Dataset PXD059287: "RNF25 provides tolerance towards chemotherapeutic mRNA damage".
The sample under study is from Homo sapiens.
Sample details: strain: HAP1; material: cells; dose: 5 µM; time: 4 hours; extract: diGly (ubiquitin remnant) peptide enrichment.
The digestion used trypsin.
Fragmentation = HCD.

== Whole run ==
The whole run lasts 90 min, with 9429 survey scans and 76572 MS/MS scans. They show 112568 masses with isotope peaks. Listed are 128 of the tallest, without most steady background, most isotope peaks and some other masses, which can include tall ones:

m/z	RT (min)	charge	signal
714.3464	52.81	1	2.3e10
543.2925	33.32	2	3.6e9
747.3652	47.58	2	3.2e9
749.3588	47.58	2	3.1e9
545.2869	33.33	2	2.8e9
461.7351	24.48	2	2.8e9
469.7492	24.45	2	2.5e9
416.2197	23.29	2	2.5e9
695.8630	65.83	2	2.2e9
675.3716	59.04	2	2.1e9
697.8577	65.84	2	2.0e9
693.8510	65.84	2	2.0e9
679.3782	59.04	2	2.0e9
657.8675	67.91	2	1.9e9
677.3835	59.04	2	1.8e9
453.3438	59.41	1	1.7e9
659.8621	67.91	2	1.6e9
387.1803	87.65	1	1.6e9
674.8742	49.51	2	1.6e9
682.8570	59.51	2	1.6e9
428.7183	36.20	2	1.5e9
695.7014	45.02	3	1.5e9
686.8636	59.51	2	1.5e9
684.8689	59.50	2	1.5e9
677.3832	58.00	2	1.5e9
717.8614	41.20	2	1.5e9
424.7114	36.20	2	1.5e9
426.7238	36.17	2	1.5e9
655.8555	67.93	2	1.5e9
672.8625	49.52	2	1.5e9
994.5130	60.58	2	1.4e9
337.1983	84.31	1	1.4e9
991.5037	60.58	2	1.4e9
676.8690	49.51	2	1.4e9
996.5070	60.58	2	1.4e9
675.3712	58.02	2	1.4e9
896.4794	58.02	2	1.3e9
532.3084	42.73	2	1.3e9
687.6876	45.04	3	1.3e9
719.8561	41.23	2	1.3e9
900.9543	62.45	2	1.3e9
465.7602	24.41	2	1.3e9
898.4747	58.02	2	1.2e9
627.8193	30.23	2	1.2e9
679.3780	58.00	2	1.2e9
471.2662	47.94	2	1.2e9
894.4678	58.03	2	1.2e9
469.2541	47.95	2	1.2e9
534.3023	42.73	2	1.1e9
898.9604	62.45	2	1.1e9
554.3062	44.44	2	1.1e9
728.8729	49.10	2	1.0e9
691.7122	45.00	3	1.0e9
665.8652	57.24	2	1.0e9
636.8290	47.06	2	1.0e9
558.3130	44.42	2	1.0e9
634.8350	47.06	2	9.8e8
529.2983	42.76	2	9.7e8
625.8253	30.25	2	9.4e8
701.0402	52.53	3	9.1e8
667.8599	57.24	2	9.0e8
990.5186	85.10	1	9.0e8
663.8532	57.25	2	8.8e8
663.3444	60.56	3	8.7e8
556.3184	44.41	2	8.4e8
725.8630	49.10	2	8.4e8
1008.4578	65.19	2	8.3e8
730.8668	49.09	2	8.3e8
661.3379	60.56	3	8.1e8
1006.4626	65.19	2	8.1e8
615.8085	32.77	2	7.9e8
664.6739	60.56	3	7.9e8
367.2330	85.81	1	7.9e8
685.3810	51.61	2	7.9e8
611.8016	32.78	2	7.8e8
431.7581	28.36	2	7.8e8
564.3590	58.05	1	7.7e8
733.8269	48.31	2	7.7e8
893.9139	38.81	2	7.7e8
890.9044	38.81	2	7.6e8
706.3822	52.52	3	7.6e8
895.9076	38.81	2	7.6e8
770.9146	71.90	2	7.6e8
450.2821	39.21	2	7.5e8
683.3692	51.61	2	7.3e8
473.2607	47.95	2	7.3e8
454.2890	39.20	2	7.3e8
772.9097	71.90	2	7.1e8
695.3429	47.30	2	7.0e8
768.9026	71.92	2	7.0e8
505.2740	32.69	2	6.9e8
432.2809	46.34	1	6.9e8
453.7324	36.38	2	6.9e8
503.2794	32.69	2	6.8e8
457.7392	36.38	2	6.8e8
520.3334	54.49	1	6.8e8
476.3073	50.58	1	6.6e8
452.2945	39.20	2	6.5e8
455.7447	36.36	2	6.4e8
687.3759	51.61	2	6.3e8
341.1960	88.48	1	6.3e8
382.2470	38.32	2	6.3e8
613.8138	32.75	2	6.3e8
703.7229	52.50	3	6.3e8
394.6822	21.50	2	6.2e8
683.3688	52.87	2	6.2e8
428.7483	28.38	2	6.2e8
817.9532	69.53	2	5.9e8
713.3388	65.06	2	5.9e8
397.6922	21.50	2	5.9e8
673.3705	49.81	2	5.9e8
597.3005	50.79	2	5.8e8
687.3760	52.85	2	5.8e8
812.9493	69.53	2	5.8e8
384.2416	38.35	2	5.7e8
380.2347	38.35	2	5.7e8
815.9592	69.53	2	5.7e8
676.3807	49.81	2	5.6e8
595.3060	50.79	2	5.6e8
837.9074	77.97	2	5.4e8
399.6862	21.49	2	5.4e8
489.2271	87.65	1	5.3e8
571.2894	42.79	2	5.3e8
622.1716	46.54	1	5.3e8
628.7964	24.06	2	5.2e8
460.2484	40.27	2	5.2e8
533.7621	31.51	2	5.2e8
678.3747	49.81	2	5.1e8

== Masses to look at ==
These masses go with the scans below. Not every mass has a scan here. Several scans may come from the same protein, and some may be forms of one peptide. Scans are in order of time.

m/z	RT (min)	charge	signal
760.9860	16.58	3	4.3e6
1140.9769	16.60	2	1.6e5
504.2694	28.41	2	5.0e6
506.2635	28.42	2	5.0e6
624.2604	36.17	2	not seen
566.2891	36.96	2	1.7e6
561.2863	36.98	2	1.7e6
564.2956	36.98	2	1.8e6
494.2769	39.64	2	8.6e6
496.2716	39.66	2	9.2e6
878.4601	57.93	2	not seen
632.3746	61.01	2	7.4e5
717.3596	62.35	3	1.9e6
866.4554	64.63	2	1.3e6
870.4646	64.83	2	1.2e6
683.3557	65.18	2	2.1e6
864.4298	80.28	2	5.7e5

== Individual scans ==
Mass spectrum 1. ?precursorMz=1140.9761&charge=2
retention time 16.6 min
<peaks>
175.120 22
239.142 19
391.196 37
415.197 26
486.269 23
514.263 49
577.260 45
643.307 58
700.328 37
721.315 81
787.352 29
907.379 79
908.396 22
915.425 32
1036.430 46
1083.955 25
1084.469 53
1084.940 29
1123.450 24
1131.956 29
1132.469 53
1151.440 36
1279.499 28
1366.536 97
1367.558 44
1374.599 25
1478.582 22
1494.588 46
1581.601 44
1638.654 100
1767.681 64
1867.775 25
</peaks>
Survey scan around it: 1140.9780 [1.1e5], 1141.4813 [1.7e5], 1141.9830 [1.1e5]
Top hit: K[GG]GDVEGSQSQDEGEGSGESER
Confidence: 98%
Not ruled out: none found
Protein: Structural maintenance of chromosomes protein 3 (SMC3, Q9UQE7)
Assignments: {"y1": 175.120, "y3": 391.196, "y5": 577.260, "y7": 721.315, "y9": 907.379, "y10": 1036.430, "y11": 1151.440, "y12": 1279.499, "y13": 1366.536, "y14": 1494.588, "y15": 1581.601, "y16": 1638.654, "y17": 1767.681, "b3": 415.197, "b4": 514.263, "b5": 643.307, "b6": 700.328, "b7": 787.352, "b8": 915.425, "b12": 1374.599, "a4": 486.269, "precursor-H2O^2": 1131.956, "precursor-NH3^2": 1132.469}

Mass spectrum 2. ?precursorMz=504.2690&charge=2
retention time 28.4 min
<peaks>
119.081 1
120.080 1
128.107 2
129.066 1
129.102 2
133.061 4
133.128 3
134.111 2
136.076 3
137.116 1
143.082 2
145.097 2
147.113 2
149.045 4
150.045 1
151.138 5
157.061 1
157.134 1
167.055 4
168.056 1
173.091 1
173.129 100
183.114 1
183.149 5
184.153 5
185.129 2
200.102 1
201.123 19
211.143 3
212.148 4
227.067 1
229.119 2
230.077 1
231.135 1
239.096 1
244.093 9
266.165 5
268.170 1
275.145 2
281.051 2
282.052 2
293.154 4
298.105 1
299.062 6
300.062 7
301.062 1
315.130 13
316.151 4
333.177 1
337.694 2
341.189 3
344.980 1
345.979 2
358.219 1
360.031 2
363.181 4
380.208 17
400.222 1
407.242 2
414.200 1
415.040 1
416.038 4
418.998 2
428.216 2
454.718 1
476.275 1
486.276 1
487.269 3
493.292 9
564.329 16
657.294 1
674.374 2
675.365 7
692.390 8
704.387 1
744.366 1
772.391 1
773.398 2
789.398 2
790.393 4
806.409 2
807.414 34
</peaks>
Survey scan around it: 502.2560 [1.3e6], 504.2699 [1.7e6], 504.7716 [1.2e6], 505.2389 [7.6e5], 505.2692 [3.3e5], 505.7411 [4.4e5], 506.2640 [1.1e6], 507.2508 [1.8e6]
Top hit: SLDQAINDK[Label:2H(4)]
Confidence: 99%
Not ruled out: none found
Protein: Structural maintenance of chromosomes protein 3 (SMC3, Q9UQE7)
Assignments: {"y1": 151.138, "y2": 266.165, "y3": 380.208, "y4": 493.292, "y5": 564.329, "y6": 692.390, "y7": 807.414, "b2": 201.123, "b3": 316.151, "y1-H2O": 133.128, "y1-NH3": 134.111, "y3-NH3": 363.181, "y6-H2O": 674.374, "y6-NH3": 675.365, "y6-H2O^2": 337.694, "y7-H2O": 789.398, "y7-NH3": 790.393, "b2-H2O": 183.114, "a2": 173.129, "int(AI-CO)": 157.134, "int(AI)": 185.129, "int(QA)": 200.102, "int(LD)": 229.119, "int(ND)": 230.077, "int(DQ)": 244.093, "int(DQA)": 315.130, "int(AIND)": 414.200, "int(LDQA)": 428.216}

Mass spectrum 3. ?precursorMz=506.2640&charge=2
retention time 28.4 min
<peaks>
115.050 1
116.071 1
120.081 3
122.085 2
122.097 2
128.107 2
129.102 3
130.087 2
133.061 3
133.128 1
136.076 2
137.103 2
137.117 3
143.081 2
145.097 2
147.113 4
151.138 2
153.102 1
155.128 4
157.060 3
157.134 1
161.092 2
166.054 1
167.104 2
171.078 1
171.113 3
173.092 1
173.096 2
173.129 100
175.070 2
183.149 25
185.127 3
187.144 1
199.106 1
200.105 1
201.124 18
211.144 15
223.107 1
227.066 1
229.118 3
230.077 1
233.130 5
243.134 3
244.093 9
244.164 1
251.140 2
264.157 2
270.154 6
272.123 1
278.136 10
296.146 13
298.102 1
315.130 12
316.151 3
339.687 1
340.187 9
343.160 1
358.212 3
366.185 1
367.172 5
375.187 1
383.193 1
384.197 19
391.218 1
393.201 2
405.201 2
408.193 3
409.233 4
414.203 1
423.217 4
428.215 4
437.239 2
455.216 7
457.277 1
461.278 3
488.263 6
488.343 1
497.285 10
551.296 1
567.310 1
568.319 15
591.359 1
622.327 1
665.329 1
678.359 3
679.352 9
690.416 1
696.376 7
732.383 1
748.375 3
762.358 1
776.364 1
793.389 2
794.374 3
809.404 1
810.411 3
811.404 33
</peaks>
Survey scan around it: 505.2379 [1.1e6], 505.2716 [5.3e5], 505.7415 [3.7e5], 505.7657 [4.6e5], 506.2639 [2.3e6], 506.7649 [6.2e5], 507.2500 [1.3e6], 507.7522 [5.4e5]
Against scan 2, the neutral mass is about 3.99 Da heavier. Shared peaks include scan 2's b2 and b3. Shifted by that mass: that scan's y1 to 155.128, y2 to 270.154, y3 to 384.197, y4 to 497.285, y5 to 568.319.
Top hit: SLDQAINDK[Label:13C(6)15N(2)]
Confidence: 99%
Not ruled out: none found
Protein: Structural maintenance of chromosomes protein 3 (SMC3, Q9UQE7)
Assignments: {"y1": 155.128, "y2": 270.154, "y3": 384.197, "y4": 497.285, "y5": 568.319, "y6": 696.376, "y7": 811.404, "b2": 201.124, "b3": 316.151, "y1-H2O": 137.117, "y3-H2O": 366.185, "y3-NH3": 367.172, "y5-NH3": 551.296, "y6-NH3": 679.352, "y6-H2O^2": 339.687, "y7-H2O": 793.389, "y7-NH3": 794.374, "a2": 173.129, "int(AI-CO)": 157.134, "int(AI)": 185.127, "int(LD)": 229.118, "int(ND)": 230.077, "int(DQ)": 244.093, "int(DQA)": 315.130, "int(IND)": 343.160, "int(LDQA)": 428.215}

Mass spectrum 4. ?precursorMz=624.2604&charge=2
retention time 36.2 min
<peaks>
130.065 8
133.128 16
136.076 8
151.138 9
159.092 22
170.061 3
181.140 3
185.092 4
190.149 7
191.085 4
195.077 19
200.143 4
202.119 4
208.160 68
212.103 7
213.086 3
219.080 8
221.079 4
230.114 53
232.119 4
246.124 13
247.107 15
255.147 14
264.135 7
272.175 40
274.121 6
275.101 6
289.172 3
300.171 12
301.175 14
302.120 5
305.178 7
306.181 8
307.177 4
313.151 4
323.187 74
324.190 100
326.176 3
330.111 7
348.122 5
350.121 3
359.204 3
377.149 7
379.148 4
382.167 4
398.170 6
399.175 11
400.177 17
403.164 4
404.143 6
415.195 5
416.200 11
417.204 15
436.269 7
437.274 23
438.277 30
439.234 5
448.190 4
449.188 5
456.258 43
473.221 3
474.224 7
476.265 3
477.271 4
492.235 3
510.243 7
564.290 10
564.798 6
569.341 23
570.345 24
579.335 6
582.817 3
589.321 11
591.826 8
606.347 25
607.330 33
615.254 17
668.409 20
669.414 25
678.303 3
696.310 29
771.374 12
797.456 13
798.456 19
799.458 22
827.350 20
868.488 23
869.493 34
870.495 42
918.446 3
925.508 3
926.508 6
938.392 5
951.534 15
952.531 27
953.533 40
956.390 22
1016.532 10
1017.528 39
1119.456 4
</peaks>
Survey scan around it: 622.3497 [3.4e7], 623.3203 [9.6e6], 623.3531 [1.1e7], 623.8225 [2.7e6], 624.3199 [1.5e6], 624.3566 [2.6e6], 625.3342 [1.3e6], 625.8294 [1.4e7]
Top hit: QYEMGEC[+125.0477]TR[+6.0201]
Confidence: 90%
Not ruled out: none found
Protein: Splicing factor U2AF 35 kDa subunit (U2AF1, Q01081) (or a close relative)
Assignments: {"y1": 181.140, "y3": 510.243, "y5": 696.310, "y6": 827.350, "y7": 956.390, "y8": 1119.456, "y3-H2O": 492.235, "y5-H2O": 678.303, "b2-H2O": 274.121, "b2-NH3": 275.101, "b3-H2O": 403.164, "b3-NH3": 404.143, "a2": 264.135, "precursor-H2O^2": 615.254, "imm Y": 136.076}

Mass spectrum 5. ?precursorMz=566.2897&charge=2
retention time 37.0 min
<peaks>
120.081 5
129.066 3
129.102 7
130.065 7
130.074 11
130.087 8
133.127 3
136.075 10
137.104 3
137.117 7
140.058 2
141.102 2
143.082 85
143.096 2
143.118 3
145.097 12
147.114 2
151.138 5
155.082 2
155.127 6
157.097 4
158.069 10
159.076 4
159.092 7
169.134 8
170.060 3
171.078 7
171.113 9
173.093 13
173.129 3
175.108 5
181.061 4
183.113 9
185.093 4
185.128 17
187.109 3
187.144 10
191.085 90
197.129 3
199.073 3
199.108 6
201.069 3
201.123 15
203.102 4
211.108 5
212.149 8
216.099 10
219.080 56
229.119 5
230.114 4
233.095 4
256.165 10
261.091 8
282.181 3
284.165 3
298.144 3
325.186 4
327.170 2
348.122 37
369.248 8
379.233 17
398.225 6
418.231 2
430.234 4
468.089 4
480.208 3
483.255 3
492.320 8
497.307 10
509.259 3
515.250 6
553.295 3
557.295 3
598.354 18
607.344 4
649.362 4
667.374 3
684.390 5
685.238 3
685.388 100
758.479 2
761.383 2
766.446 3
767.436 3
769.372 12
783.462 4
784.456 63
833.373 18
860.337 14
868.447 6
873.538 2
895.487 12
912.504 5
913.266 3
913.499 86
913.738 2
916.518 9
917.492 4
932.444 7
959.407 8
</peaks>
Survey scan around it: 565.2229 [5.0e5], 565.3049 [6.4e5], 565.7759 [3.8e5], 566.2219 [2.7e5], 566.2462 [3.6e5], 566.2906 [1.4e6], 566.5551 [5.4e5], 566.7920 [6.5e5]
Top hit: SMEVSTQLAR[Label:13C(6)15N(4)]
Confidence: 99%
Not ruled out: none found
Protein: Structural maintenance of chromosomes protein 3 (SMC3, Q9UQE7)
Assignments: {"y1": 185.128, "y2": 256.165, "y3": 369.248, "y4": 497.307, "y5": 598.354, "y6": 685.388, "y7": 784.456, "y8": 913.499, "b2": 219.080, "b3": 348.122, "y6-H2O": 667.374, "y7-H2O": 766.446, "y7-NH3": 767.436, "y8-H2O": 895.487, "b2-H2O": 201.069, "a2": 191.085, "int(VS)": 187.109, "int(EV-CO)": 201.123, "int(EV-H2O)": 211.108, "int(EV)": 229.119, "int(TQ)": 230.114, "int(ME-CO)": 233.095, "int(ME)": 261.091}

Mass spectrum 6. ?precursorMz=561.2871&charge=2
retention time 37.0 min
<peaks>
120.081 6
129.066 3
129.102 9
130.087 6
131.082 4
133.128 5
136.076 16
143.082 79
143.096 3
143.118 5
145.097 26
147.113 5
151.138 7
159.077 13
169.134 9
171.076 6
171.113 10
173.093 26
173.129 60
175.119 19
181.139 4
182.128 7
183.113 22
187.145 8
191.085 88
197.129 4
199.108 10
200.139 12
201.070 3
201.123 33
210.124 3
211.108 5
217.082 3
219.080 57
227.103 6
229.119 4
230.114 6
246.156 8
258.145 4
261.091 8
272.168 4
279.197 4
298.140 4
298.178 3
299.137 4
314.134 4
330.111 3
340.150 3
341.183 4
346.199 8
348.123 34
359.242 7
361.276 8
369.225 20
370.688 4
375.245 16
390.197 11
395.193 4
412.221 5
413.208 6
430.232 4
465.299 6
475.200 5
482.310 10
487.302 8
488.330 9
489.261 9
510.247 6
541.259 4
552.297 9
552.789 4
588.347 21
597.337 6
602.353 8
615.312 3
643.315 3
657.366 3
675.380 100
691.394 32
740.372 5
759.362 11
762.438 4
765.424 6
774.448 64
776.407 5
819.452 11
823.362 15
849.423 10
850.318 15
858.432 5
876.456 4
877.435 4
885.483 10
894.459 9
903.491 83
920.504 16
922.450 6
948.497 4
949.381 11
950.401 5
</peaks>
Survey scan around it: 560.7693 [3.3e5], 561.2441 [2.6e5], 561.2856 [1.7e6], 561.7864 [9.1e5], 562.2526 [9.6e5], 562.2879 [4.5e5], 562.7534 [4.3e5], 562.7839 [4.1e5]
Relative to scan 5, this peptide measures about 10.01 Da lighter. Recurring here: scan 5's b2 and b3. Moved by the same mass: that scan's y1 to 175.119, y2 to 246.156, y3 to 359.242, y4 to 487.302, y5 to 588.347.
Top hit: SMEVSTQLAR
Confidence: 99%
Not ruled out: none found
Protein: Structural maintenance of chromosomes protein 3 (SMC3, Q9UQE7)
Assignments: {"y1": 175.119, "y2": 246.156, "y3": 359.242, "y4": 487.302, "y5": 588.347, "y6": 675.380, "y7": 774.448, "y8": 903.491, "b2": 219.080, "b3": 348.123, "y6-H2O": 657.366, "y8-H2O": 885.483, "b2-H2O": 201.070, "b3-H2O": 330.111, "a2": 191.085, "int(STQL)": 430.232}

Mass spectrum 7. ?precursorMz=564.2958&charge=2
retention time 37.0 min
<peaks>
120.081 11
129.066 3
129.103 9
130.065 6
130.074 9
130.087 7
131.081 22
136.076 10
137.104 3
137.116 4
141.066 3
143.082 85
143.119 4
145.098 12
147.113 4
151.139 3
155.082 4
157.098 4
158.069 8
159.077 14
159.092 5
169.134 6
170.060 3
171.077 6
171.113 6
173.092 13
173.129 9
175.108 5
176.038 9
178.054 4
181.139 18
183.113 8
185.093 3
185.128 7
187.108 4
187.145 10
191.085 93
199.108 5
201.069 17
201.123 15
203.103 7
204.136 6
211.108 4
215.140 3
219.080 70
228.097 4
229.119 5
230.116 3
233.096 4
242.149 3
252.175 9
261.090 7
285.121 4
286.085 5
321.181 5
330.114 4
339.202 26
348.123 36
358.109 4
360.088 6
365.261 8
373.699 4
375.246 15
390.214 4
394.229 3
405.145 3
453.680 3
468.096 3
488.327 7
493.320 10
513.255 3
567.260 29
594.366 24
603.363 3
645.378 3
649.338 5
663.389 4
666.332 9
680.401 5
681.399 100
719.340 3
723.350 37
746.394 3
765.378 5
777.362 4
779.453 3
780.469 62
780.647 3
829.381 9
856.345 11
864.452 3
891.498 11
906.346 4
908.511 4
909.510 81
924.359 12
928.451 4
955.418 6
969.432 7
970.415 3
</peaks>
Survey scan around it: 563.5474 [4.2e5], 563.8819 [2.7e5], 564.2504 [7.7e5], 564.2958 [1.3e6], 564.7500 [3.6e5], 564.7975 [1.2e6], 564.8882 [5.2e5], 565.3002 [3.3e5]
Against scan 6, the neutral mass is about 6.02 Da heavier. Recurring here: that scan's b2 and b3. Moved by the same mass: that scan's y1 to 181.139, y2 to 252.175, y3 to 365.261, y4 to 493.320, y5 to 594.366.
Top hit: SMEVSTQLAR[Label:13C(6)]
Confidence: 99%
Not ruled out: none found
Protein: Structural maintenance of chromosomes protein 3 (SMC3, Q9UQE7)
Assignments: {"y1": 181.139, "y2": 252.175, "y3": 365.261, "y4": 493.320, "y5": 594.366, "y6": 681.399, "y7": 780.469, "y8": 909.510, "b2": 219.080, "b3": 348.123, "y6-H2O": 663.389, "y8-H2O": 891.498, "b2-H2O": 201.069, "b3-H2O": 330.114, "a2": 191.085, "int(LA)": 185.128, "int(VS)": 187.108, "int(EV-CO)": 201.123, "int(EV-H2O)": 211.108, "int(EV)": 229.119, "int(TQ)": 230.116, "int(ME-CO)": 233.096, "int(QL)": 242.149, "int(ME)": 261.090}

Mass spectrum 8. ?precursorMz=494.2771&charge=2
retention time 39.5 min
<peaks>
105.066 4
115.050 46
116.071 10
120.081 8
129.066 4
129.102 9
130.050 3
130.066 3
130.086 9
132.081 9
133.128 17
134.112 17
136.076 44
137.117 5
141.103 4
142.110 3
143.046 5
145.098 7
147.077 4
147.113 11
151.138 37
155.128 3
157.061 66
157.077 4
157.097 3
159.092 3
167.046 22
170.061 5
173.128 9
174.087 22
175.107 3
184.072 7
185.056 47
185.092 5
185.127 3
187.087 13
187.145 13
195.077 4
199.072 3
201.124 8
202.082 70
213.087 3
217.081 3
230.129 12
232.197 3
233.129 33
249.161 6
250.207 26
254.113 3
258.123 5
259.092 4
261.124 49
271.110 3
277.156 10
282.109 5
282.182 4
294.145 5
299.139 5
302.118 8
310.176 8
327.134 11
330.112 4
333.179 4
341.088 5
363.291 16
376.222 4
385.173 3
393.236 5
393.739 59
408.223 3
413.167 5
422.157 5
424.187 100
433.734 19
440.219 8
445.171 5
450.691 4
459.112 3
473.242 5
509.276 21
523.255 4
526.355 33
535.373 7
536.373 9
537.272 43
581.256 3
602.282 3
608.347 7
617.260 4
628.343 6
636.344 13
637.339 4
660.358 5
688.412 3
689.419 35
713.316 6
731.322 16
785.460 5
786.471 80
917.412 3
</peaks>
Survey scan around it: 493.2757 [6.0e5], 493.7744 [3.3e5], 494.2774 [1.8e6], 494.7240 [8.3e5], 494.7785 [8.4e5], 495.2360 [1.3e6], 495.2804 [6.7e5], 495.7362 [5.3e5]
Top hit: SNPYYIVK[Label:2H(4)]
Confidence: 99%
Not ruled out: none found
Protein: Structural maintenance of chromosomes protein 3 (SMC3, Q9UQE7)
Assignments: {"y1": 151.138, "y2": 250.207, "y3": 363.291, "y4": 526.355, "y5": 689.419, "y6": 786.471, "y6^2": 393.739, "b2": 202.082, "b3": 299.139, "y1-H2O": 133.128, "y1-NH3": 134.112, "y2-H2O": 232.197, "b2-H2O": 184.072, "b2-NH3": 185.056, "b3-NH3": 282.109, "b4-NH3": 445.171, "a2": 174.087, "int(YIV)": 376.222, "int(PYY)": 424.187, "int(YYI)": 440.219, "int(PYYI)": 537.272, "int(PYYIV)": 636.344, "imm Y": 136.076}

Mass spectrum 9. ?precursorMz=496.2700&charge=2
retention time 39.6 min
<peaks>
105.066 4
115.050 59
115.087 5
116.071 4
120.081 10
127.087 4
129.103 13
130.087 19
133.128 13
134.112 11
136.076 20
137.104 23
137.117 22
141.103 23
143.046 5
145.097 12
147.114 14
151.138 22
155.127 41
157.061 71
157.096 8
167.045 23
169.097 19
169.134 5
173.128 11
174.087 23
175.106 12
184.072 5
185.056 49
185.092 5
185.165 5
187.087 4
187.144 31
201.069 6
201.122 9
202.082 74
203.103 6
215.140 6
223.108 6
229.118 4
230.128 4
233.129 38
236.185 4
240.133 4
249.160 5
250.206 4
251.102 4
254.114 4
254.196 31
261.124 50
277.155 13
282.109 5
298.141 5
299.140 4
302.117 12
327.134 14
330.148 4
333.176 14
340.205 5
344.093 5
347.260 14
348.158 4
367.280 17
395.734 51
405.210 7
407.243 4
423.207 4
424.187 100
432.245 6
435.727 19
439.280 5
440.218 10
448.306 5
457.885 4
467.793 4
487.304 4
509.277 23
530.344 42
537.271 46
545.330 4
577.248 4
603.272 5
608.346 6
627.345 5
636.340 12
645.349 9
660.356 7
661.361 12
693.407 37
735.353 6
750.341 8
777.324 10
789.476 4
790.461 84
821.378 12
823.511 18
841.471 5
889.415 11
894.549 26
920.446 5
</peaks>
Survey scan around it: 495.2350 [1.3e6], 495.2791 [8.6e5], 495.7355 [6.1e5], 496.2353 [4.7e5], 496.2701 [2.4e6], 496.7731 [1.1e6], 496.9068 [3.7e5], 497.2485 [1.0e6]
Relative to scan 8, the neutral mass is about 3.99 Da heavier. Shared peaks include that scan's b2. Moved by the same mass: scan 8's y1 to 155.127, y2 to 254.196, y3 to 367.280, y4 to 530.344, y5 to 693.407.
Top hit: SNPYYIVK[Label:13C(6)15N(2)]
Confidence: 99%
Not ruled out: none found
Protein: Structural maintenance of chromosomes protein 3 (SMC3, Q9UQE7)
Assignments: {"y1": 155.127, "y2": 254.196, "y3": 367.280, "y4": 530.344, "y5": 693.407, "y6": 790.461, "y6^2": 395.734, "b2": 202.082, "y1-H2O": 137.117, "y2-H2O": 236.185, "b2-H2O": 184.072, "b2-NH3": 185.056, "b3-NH3": 282.109, "a2": 174.087, "int(PYY)": 424.187, "int(YYI)": 440.218, "int(PYYI)": 537.271, "int(PYYIV)": 636.340, "imm Y": 136.076}

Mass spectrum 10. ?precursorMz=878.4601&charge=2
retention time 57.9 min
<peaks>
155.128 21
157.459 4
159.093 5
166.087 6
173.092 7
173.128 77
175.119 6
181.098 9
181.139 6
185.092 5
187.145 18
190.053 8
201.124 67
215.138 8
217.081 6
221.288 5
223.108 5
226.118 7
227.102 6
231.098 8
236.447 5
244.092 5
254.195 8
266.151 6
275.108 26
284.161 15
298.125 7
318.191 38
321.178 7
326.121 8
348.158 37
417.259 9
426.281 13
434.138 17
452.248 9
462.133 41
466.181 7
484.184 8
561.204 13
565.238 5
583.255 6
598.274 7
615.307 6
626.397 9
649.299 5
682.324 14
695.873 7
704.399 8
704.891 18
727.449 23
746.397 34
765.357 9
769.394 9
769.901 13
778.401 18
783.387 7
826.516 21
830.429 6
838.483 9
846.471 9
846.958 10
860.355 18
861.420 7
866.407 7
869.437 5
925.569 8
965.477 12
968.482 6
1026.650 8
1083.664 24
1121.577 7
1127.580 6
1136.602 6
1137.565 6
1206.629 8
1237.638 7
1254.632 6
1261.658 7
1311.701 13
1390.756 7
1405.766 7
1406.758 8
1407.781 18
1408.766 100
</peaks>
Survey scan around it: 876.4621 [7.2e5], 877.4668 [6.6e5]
Top hit: TVM[+15.9949]PC[+125.0477]GTVVTTVTAVK[+8.0142]
Confidence: 90%
Not ruled out: none found
Protein: C2 domain-containing protein 2 (C2CD2, Q9Y426)
Assignments: {"y1": 155.128, "y2": 254.195, "y4": 426.281, "y6": 626.397, "y7": 727.449, "y8": 826.516, "y9": 925.569, "y11": 1083.664, "y12": 1311.701, "y13": 1408.766, "y13^2": 704.891, "y14^2": 778.401, "b2": 201.124, "b3": 348.158, "y13-H2O": 1390.756, "y13-H2O^2": 695.873, "y14-H2O^2": 769.394, "y14-NH3^2": 769.901, "b3-CH4SO": 284.161, "b8-CH4SO": 866.407, "b9-CH4SO": 965.477, "a2": 173.128, "int(TA)": 173.092, "int(PC[+125.0477]GT)": 484.184, "int(PC[+125.0477]GTV)": 583.255, "int(PC[+125.0477]GTVV)": 682.324}

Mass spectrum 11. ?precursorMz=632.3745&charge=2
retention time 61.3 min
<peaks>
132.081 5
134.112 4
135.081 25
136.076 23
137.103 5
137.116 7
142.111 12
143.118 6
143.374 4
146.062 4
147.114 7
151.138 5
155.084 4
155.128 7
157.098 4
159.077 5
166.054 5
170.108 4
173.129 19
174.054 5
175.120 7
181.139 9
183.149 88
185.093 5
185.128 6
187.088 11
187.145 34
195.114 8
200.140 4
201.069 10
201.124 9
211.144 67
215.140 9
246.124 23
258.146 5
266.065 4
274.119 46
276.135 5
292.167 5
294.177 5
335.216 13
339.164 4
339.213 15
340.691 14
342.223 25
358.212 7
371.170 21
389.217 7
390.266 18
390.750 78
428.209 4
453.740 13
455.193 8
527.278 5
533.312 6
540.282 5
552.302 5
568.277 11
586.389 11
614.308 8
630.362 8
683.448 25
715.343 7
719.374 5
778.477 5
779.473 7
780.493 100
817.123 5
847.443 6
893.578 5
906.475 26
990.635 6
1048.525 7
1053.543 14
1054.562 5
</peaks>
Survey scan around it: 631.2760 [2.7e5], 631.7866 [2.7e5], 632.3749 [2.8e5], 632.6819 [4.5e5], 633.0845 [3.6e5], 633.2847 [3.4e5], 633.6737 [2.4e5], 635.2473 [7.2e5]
Top hit: SWPIPPPVPAAK[Label:2H(4)]
Confidence: 99%
Not ruled out: none found
Protein: C2 domain-containing protein 2 (C2CD2, Q9Y426)
Assignments: {"y1": 151.138, "y4": 390.266, "y6": 586.389, "y7": 683.448, "y7^2": 342.223, "y8": 780.493, "y8^2": 390.750, "y9": 893.578, "y10": 990.635, "b2": 274.119, "b3": 371.170, "y1-NH3": 134.112, "a2": 246.124, "int(PPP)": 292.167, "int(PPVPAA)": 533.312}

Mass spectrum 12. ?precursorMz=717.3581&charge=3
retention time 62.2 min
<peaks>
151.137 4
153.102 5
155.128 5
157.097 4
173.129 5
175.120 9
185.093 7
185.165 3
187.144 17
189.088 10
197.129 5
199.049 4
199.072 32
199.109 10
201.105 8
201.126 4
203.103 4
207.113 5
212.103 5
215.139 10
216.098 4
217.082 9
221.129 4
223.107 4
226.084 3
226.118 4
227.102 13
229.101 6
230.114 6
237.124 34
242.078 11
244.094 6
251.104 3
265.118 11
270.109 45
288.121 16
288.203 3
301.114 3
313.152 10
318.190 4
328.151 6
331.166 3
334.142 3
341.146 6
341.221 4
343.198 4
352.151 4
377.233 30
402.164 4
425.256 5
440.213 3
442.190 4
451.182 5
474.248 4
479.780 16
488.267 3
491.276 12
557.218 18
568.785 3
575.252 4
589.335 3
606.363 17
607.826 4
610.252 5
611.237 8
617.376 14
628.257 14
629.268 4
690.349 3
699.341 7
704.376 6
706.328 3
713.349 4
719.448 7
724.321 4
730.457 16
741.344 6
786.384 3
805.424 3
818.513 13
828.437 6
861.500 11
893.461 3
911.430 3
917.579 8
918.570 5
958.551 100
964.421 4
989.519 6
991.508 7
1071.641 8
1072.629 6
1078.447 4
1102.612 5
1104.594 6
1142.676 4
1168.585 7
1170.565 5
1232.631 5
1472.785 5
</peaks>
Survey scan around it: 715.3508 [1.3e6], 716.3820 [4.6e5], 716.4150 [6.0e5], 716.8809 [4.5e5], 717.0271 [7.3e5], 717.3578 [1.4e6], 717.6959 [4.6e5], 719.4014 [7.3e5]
Top hit: DTAYPETNDAIPMISK[GG]LR via the M+1 peak
Confidence: 98%
Not ruled out: none found
Protein: Structural maintenance of chromosomes protein 3 (SMC3, Q9UQE7)
Assignments: {"y1": 175.120, "y2": 288.203, "y4": 617.376, "y5": 730.457, "y6": 861.500, "y7": 958.551, "y7^2": 479.780, "y8": 1071.641, "y9": 1142.676, "y12": 1472.785, "b2": 217.082, "b3": 288.121, "b4": 451.182, "b10": 1078.447, "b2-H2O": 199.072, "b3-H2O": 270.109, "a2": 189.088, "int(NDA)": 301.114, "int(PET)": 328.151, "int(TNDA)": 402.164, "int(PETND)": 557.218, "int(PETNDA)": 628.257}

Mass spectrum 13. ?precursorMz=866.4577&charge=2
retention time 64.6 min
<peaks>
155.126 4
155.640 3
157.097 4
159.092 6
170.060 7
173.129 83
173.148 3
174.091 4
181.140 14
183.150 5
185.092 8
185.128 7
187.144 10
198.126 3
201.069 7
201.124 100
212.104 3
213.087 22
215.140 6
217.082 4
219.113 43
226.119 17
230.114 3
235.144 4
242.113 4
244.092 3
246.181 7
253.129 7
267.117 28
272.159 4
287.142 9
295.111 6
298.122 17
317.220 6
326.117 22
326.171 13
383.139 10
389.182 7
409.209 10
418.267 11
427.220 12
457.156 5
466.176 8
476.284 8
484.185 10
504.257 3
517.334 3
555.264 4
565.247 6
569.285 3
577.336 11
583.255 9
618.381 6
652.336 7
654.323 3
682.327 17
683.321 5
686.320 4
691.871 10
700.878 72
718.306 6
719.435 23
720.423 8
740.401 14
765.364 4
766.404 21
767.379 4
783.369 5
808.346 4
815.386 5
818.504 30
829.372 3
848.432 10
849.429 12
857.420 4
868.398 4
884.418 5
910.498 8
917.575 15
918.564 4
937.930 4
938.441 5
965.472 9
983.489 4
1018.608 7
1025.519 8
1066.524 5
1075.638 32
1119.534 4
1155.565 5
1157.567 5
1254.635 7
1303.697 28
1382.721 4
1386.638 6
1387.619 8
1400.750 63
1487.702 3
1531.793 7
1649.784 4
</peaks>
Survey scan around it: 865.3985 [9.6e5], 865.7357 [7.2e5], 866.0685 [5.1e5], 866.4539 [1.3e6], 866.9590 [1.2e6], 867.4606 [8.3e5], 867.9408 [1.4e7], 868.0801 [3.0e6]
Top hit: TVMPC[+125.0477]GTVVTTVTAVK
Confidence: 90%
Not ruled out: none found
Protein: C2 domain-containing protein 2 (C2CD2, Q9Y426)
Assignments: {"y2": 246.181, "y3": 317.220, "y4": 418.267, "y5": 517.334, "y6": 618.381, "y7": 719.435, "y8": 818.504, "y9": 917.575, "y10": 1018.608, "y11": 1075.638, "y12": 1303.697, "y13": 1400.750, "y13^2": 700.878, "y14": 1531.793, "y14^2": 766.404, "b2": 201.124, "y13-H2O": 1382.721, "y13-H2O^2": 691.871, "a2": 173.129, "int(PC[+125.0477]-CO)": 298.122, "int(PC[+125.0477])": 326.117, "int(PC[+125.0477]G)": 383.139, "int(MPC[+125.0477])": 457.156, "int(PC[+125.0477]GT)": 484.185, "int(PC[+125.0477]GTV)": 583.255, "int(PC[+125.0477]GTVV)": 682.327}

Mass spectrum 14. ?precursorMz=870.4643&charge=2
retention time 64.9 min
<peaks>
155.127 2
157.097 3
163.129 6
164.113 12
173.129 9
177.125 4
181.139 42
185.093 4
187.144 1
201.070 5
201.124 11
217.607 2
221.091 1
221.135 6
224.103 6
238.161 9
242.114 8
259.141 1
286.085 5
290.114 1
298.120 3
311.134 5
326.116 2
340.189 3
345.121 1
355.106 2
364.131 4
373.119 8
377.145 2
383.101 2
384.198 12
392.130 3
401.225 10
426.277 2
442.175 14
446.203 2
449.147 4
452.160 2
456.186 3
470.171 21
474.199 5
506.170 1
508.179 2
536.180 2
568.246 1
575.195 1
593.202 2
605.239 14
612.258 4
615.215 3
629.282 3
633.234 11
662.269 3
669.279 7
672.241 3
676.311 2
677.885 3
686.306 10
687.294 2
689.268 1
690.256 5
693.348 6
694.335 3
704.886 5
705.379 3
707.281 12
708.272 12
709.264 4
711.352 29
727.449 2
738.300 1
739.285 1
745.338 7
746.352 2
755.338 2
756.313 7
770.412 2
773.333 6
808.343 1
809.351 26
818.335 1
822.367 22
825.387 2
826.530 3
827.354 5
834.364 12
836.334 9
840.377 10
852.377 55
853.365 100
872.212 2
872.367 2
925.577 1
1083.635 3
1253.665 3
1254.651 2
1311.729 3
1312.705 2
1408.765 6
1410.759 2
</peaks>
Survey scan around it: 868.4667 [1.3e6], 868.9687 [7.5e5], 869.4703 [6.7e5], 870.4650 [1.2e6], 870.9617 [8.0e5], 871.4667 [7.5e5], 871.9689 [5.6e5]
Top hit: TVMPC[+125.0477]GTVVTTVTAVK[+8.0142]
Confidence: 45%
Not ruled out: none found
Protein: C2 domain-containing protein 2 (C2CD2, Q9Y426), if the peptide is right
Assignments: {"y1": 155.127, "y4": 426.277, "y7": 727.449, "y9": 925.577, "y11": 1083.635, "y12": 1311.729, "y13": 1408.765, "y13^2": 704.886, "y14^2": 770.412, "b2": 201.124, "a2": 173.129}

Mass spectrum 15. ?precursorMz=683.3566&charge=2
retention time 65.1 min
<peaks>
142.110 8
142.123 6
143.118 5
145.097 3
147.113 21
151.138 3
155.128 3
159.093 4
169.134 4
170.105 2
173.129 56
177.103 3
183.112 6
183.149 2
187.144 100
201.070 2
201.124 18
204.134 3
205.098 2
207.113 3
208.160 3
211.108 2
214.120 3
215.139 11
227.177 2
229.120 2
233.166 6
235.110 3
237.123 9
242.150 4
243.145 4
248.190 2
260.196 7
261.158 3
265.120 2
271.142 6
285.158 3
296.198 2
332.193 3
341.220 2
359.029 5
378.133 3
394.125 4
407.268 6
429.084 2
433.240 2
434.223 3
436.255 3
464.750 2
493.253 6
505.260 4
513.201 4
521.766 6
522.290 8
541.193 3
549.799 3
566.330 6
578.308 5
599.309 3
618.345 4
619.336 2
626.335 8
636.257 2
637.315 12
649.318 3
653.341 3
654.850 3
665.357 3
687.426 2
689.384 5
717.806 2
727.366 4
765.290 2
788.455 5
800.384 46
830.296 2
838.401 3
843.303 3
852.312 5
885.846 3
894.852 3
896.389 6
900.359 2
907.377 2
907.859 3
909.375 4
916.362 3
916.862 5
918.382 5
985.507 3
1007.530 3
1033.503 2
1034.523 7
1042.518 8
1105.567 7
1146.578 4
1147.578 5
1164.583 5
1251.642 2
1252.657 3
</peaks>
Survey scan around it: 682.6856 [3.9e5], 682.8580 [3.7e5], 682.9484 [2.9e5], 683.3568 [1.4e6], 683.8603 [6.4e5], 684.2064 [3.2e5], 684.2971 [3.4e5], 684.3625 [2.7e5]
Top hit: [Gln->pyro-Glu]-QVLK[GG]YDDFLK
Confidence: 99%
Not ruled out: none found
Protein: Rho GTPase-activating protein 1 (ARHGAP1, Q07960)
Assignments: {"y1": 147.113, "y2": 260.196, "y3": 407.268, "y4": 522.290, "y5": 637.315, "y6": 800.384, "y7": 1042.518, "y7^2": 521.766, "y8^2": 578.308, "b2": 211.108, "b4": 566.330, "y4-NH3": 505.260, "y9-NH3^2": 619.336, "a2": 183.112, "a3": 296.198, "int(DDF)": 378.133, "int(YDD)": 394.125, "int(YDDF)": 541.193}
Likely also present: TVDNFVALATGEK (2+), giving b2 201.124, y4 434.223, y6 618.345, y7 689.384, y8 788.455

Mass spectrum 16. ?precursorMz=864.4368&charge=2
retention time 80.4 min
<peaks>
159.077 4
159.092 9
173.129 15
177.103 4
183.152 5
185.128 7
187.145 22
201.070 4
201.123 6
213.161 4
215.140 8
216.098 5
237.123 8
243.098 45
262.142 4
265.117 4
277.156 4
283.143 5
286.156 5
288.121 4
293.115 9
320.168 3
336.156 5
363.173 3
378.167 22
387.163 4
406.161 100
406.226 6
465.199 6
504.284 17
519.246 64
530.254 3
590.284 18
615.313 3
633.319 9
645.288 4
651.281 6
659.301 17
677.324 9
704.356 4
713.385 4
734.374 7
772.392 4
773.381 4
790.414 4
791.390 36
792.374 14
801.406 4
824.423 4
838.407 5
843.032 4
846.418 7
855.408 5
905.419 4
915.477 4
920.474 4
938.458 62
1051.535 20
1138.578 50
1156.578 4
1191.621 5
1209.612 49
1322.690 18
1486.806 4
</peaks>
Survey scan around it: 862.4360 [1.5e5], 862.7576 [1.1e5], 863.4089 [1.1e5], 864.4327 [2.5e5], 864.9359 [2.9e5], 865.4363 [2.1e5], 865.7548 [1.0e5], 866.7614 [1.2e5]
Top hit: [Acetyl]-AEYLASIFGTEK[GG]DK
Confidence: 90%
Not ruled out: none found
Protein: Splicing factor U2AF 35 kDa subunit (U2AF1, Q01081) (or a close relative)
Assignments: {"y2": 262.142, "y3": 504.284, "y4": 633.319, "y5": 734.374, "y6": 791.390, "y7": 938.458, "y8": 1051.535, "y9": 1138.578, "y10": 1209.612, "y11": 1322.690, "b2": 243.098, "b3": 406.161, "b4": 519.246, "b5": 590.284, "b6": 677.324, "y4-H2O": 615.313, "y6-H2O": 773.381, "y10-H2O": 1191.621, "b6-H2O": 659.301, "b7-H2O": 772.392, "a3": 378.167, "int(AS)": 159.077, "int(SI-CO)": 173.129, "int(LA)": 185.128, "int(SI)": 201.123, "int(EY-CO)": 265.117, "int(YL)": 277.156, "int(GTE)": 288.121, "int(EY)": 293.115, "int(GTEK[GG])": 530.254}

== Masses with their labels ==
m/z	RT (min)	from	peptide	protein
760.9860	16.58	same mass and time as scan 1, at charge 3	K[GG]GDVEGSQSQDEGEGSGESER	SMC3
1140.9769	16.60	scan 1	K[GG]GDVEGSQSQDEGEGSGESER	SMC3
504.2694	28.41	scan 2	SLDQAINDK[Label:2H(4)]	SMC3
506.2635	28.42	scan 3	SLDQAINDK[Label:13C(6)15N(2)]	SMC3
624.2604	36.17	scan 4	QYEMGEC[+125.0477]TR[+6.0201]	U2AF1 (or a close relative)
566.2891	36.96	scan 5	SMEVSTQLAR[Label:13C(6)15N(4)]	SMC3
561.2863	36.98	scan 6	SMEVSTQLAR	SMC3
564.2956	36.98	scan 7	SMEVSTQLAR[Label:13C(6)]	SMC3
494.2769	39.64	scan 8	SNPYYIVK[Label:2H(4)]	SMC3
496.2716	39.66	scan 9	SNPYYIVK[Label:13C(6)15N(2)]	SMC3
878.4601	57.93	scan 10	TVM[+15.9949]PC[+125.0477]GTVVTTVTAVK[+8.0142]	C2CD2
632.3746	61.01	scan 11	SWPIPPPVPAAK[Label:2H(4)]	C2CD2
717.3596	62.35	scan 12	DTAYPETNDAIPMISK[GG]LR via the M+1 peak	SMC3
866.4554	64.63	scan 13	TVMPC[+125.0477]GTVVTTVTAVK	C2CD2
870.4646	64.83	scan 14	TVMPC[+125.0477]GTVVTTVTAVK[+8.0142] (only a guess)	C2CD2, if the peptide is right
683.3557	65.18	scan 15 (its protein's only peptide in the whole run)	[Gln->pyro-Glu]-QVLK[GG]YDDFLK	ARHGAP1 (rests on one peptide)
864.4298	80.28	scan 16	[Acetyl]-AEYLASIFGTEK[GG]DK	U2AF1 (or a close relative)

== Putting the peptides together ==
- Scans 1, 2, 3, 5, 6, 7, 8, 9 and 12: 5 peptides of Structural maintenance of chromosomes protein 3 (SMC3, Q9UQE7). These scans cover residues 133-140, 401-409, 597-614, 635-644 and 1059-1079 of its 1217 residues.
- Scans 4 and 16: 2 peptides of Splicing factor U2AF 35 kDa subunit (U2AF1, Q01081). These scans cover residues 2-15 and 157-165 of its 240 residues. Each could also come from a close relative.
- Scans 10, 11 and 13: 2 peptides of C2 domain-containing protein 2 (C2CD2, Q9Y426). These scans cover residues 392-403 and 409-424 of its 696 residues. Scan 14 may belong here too.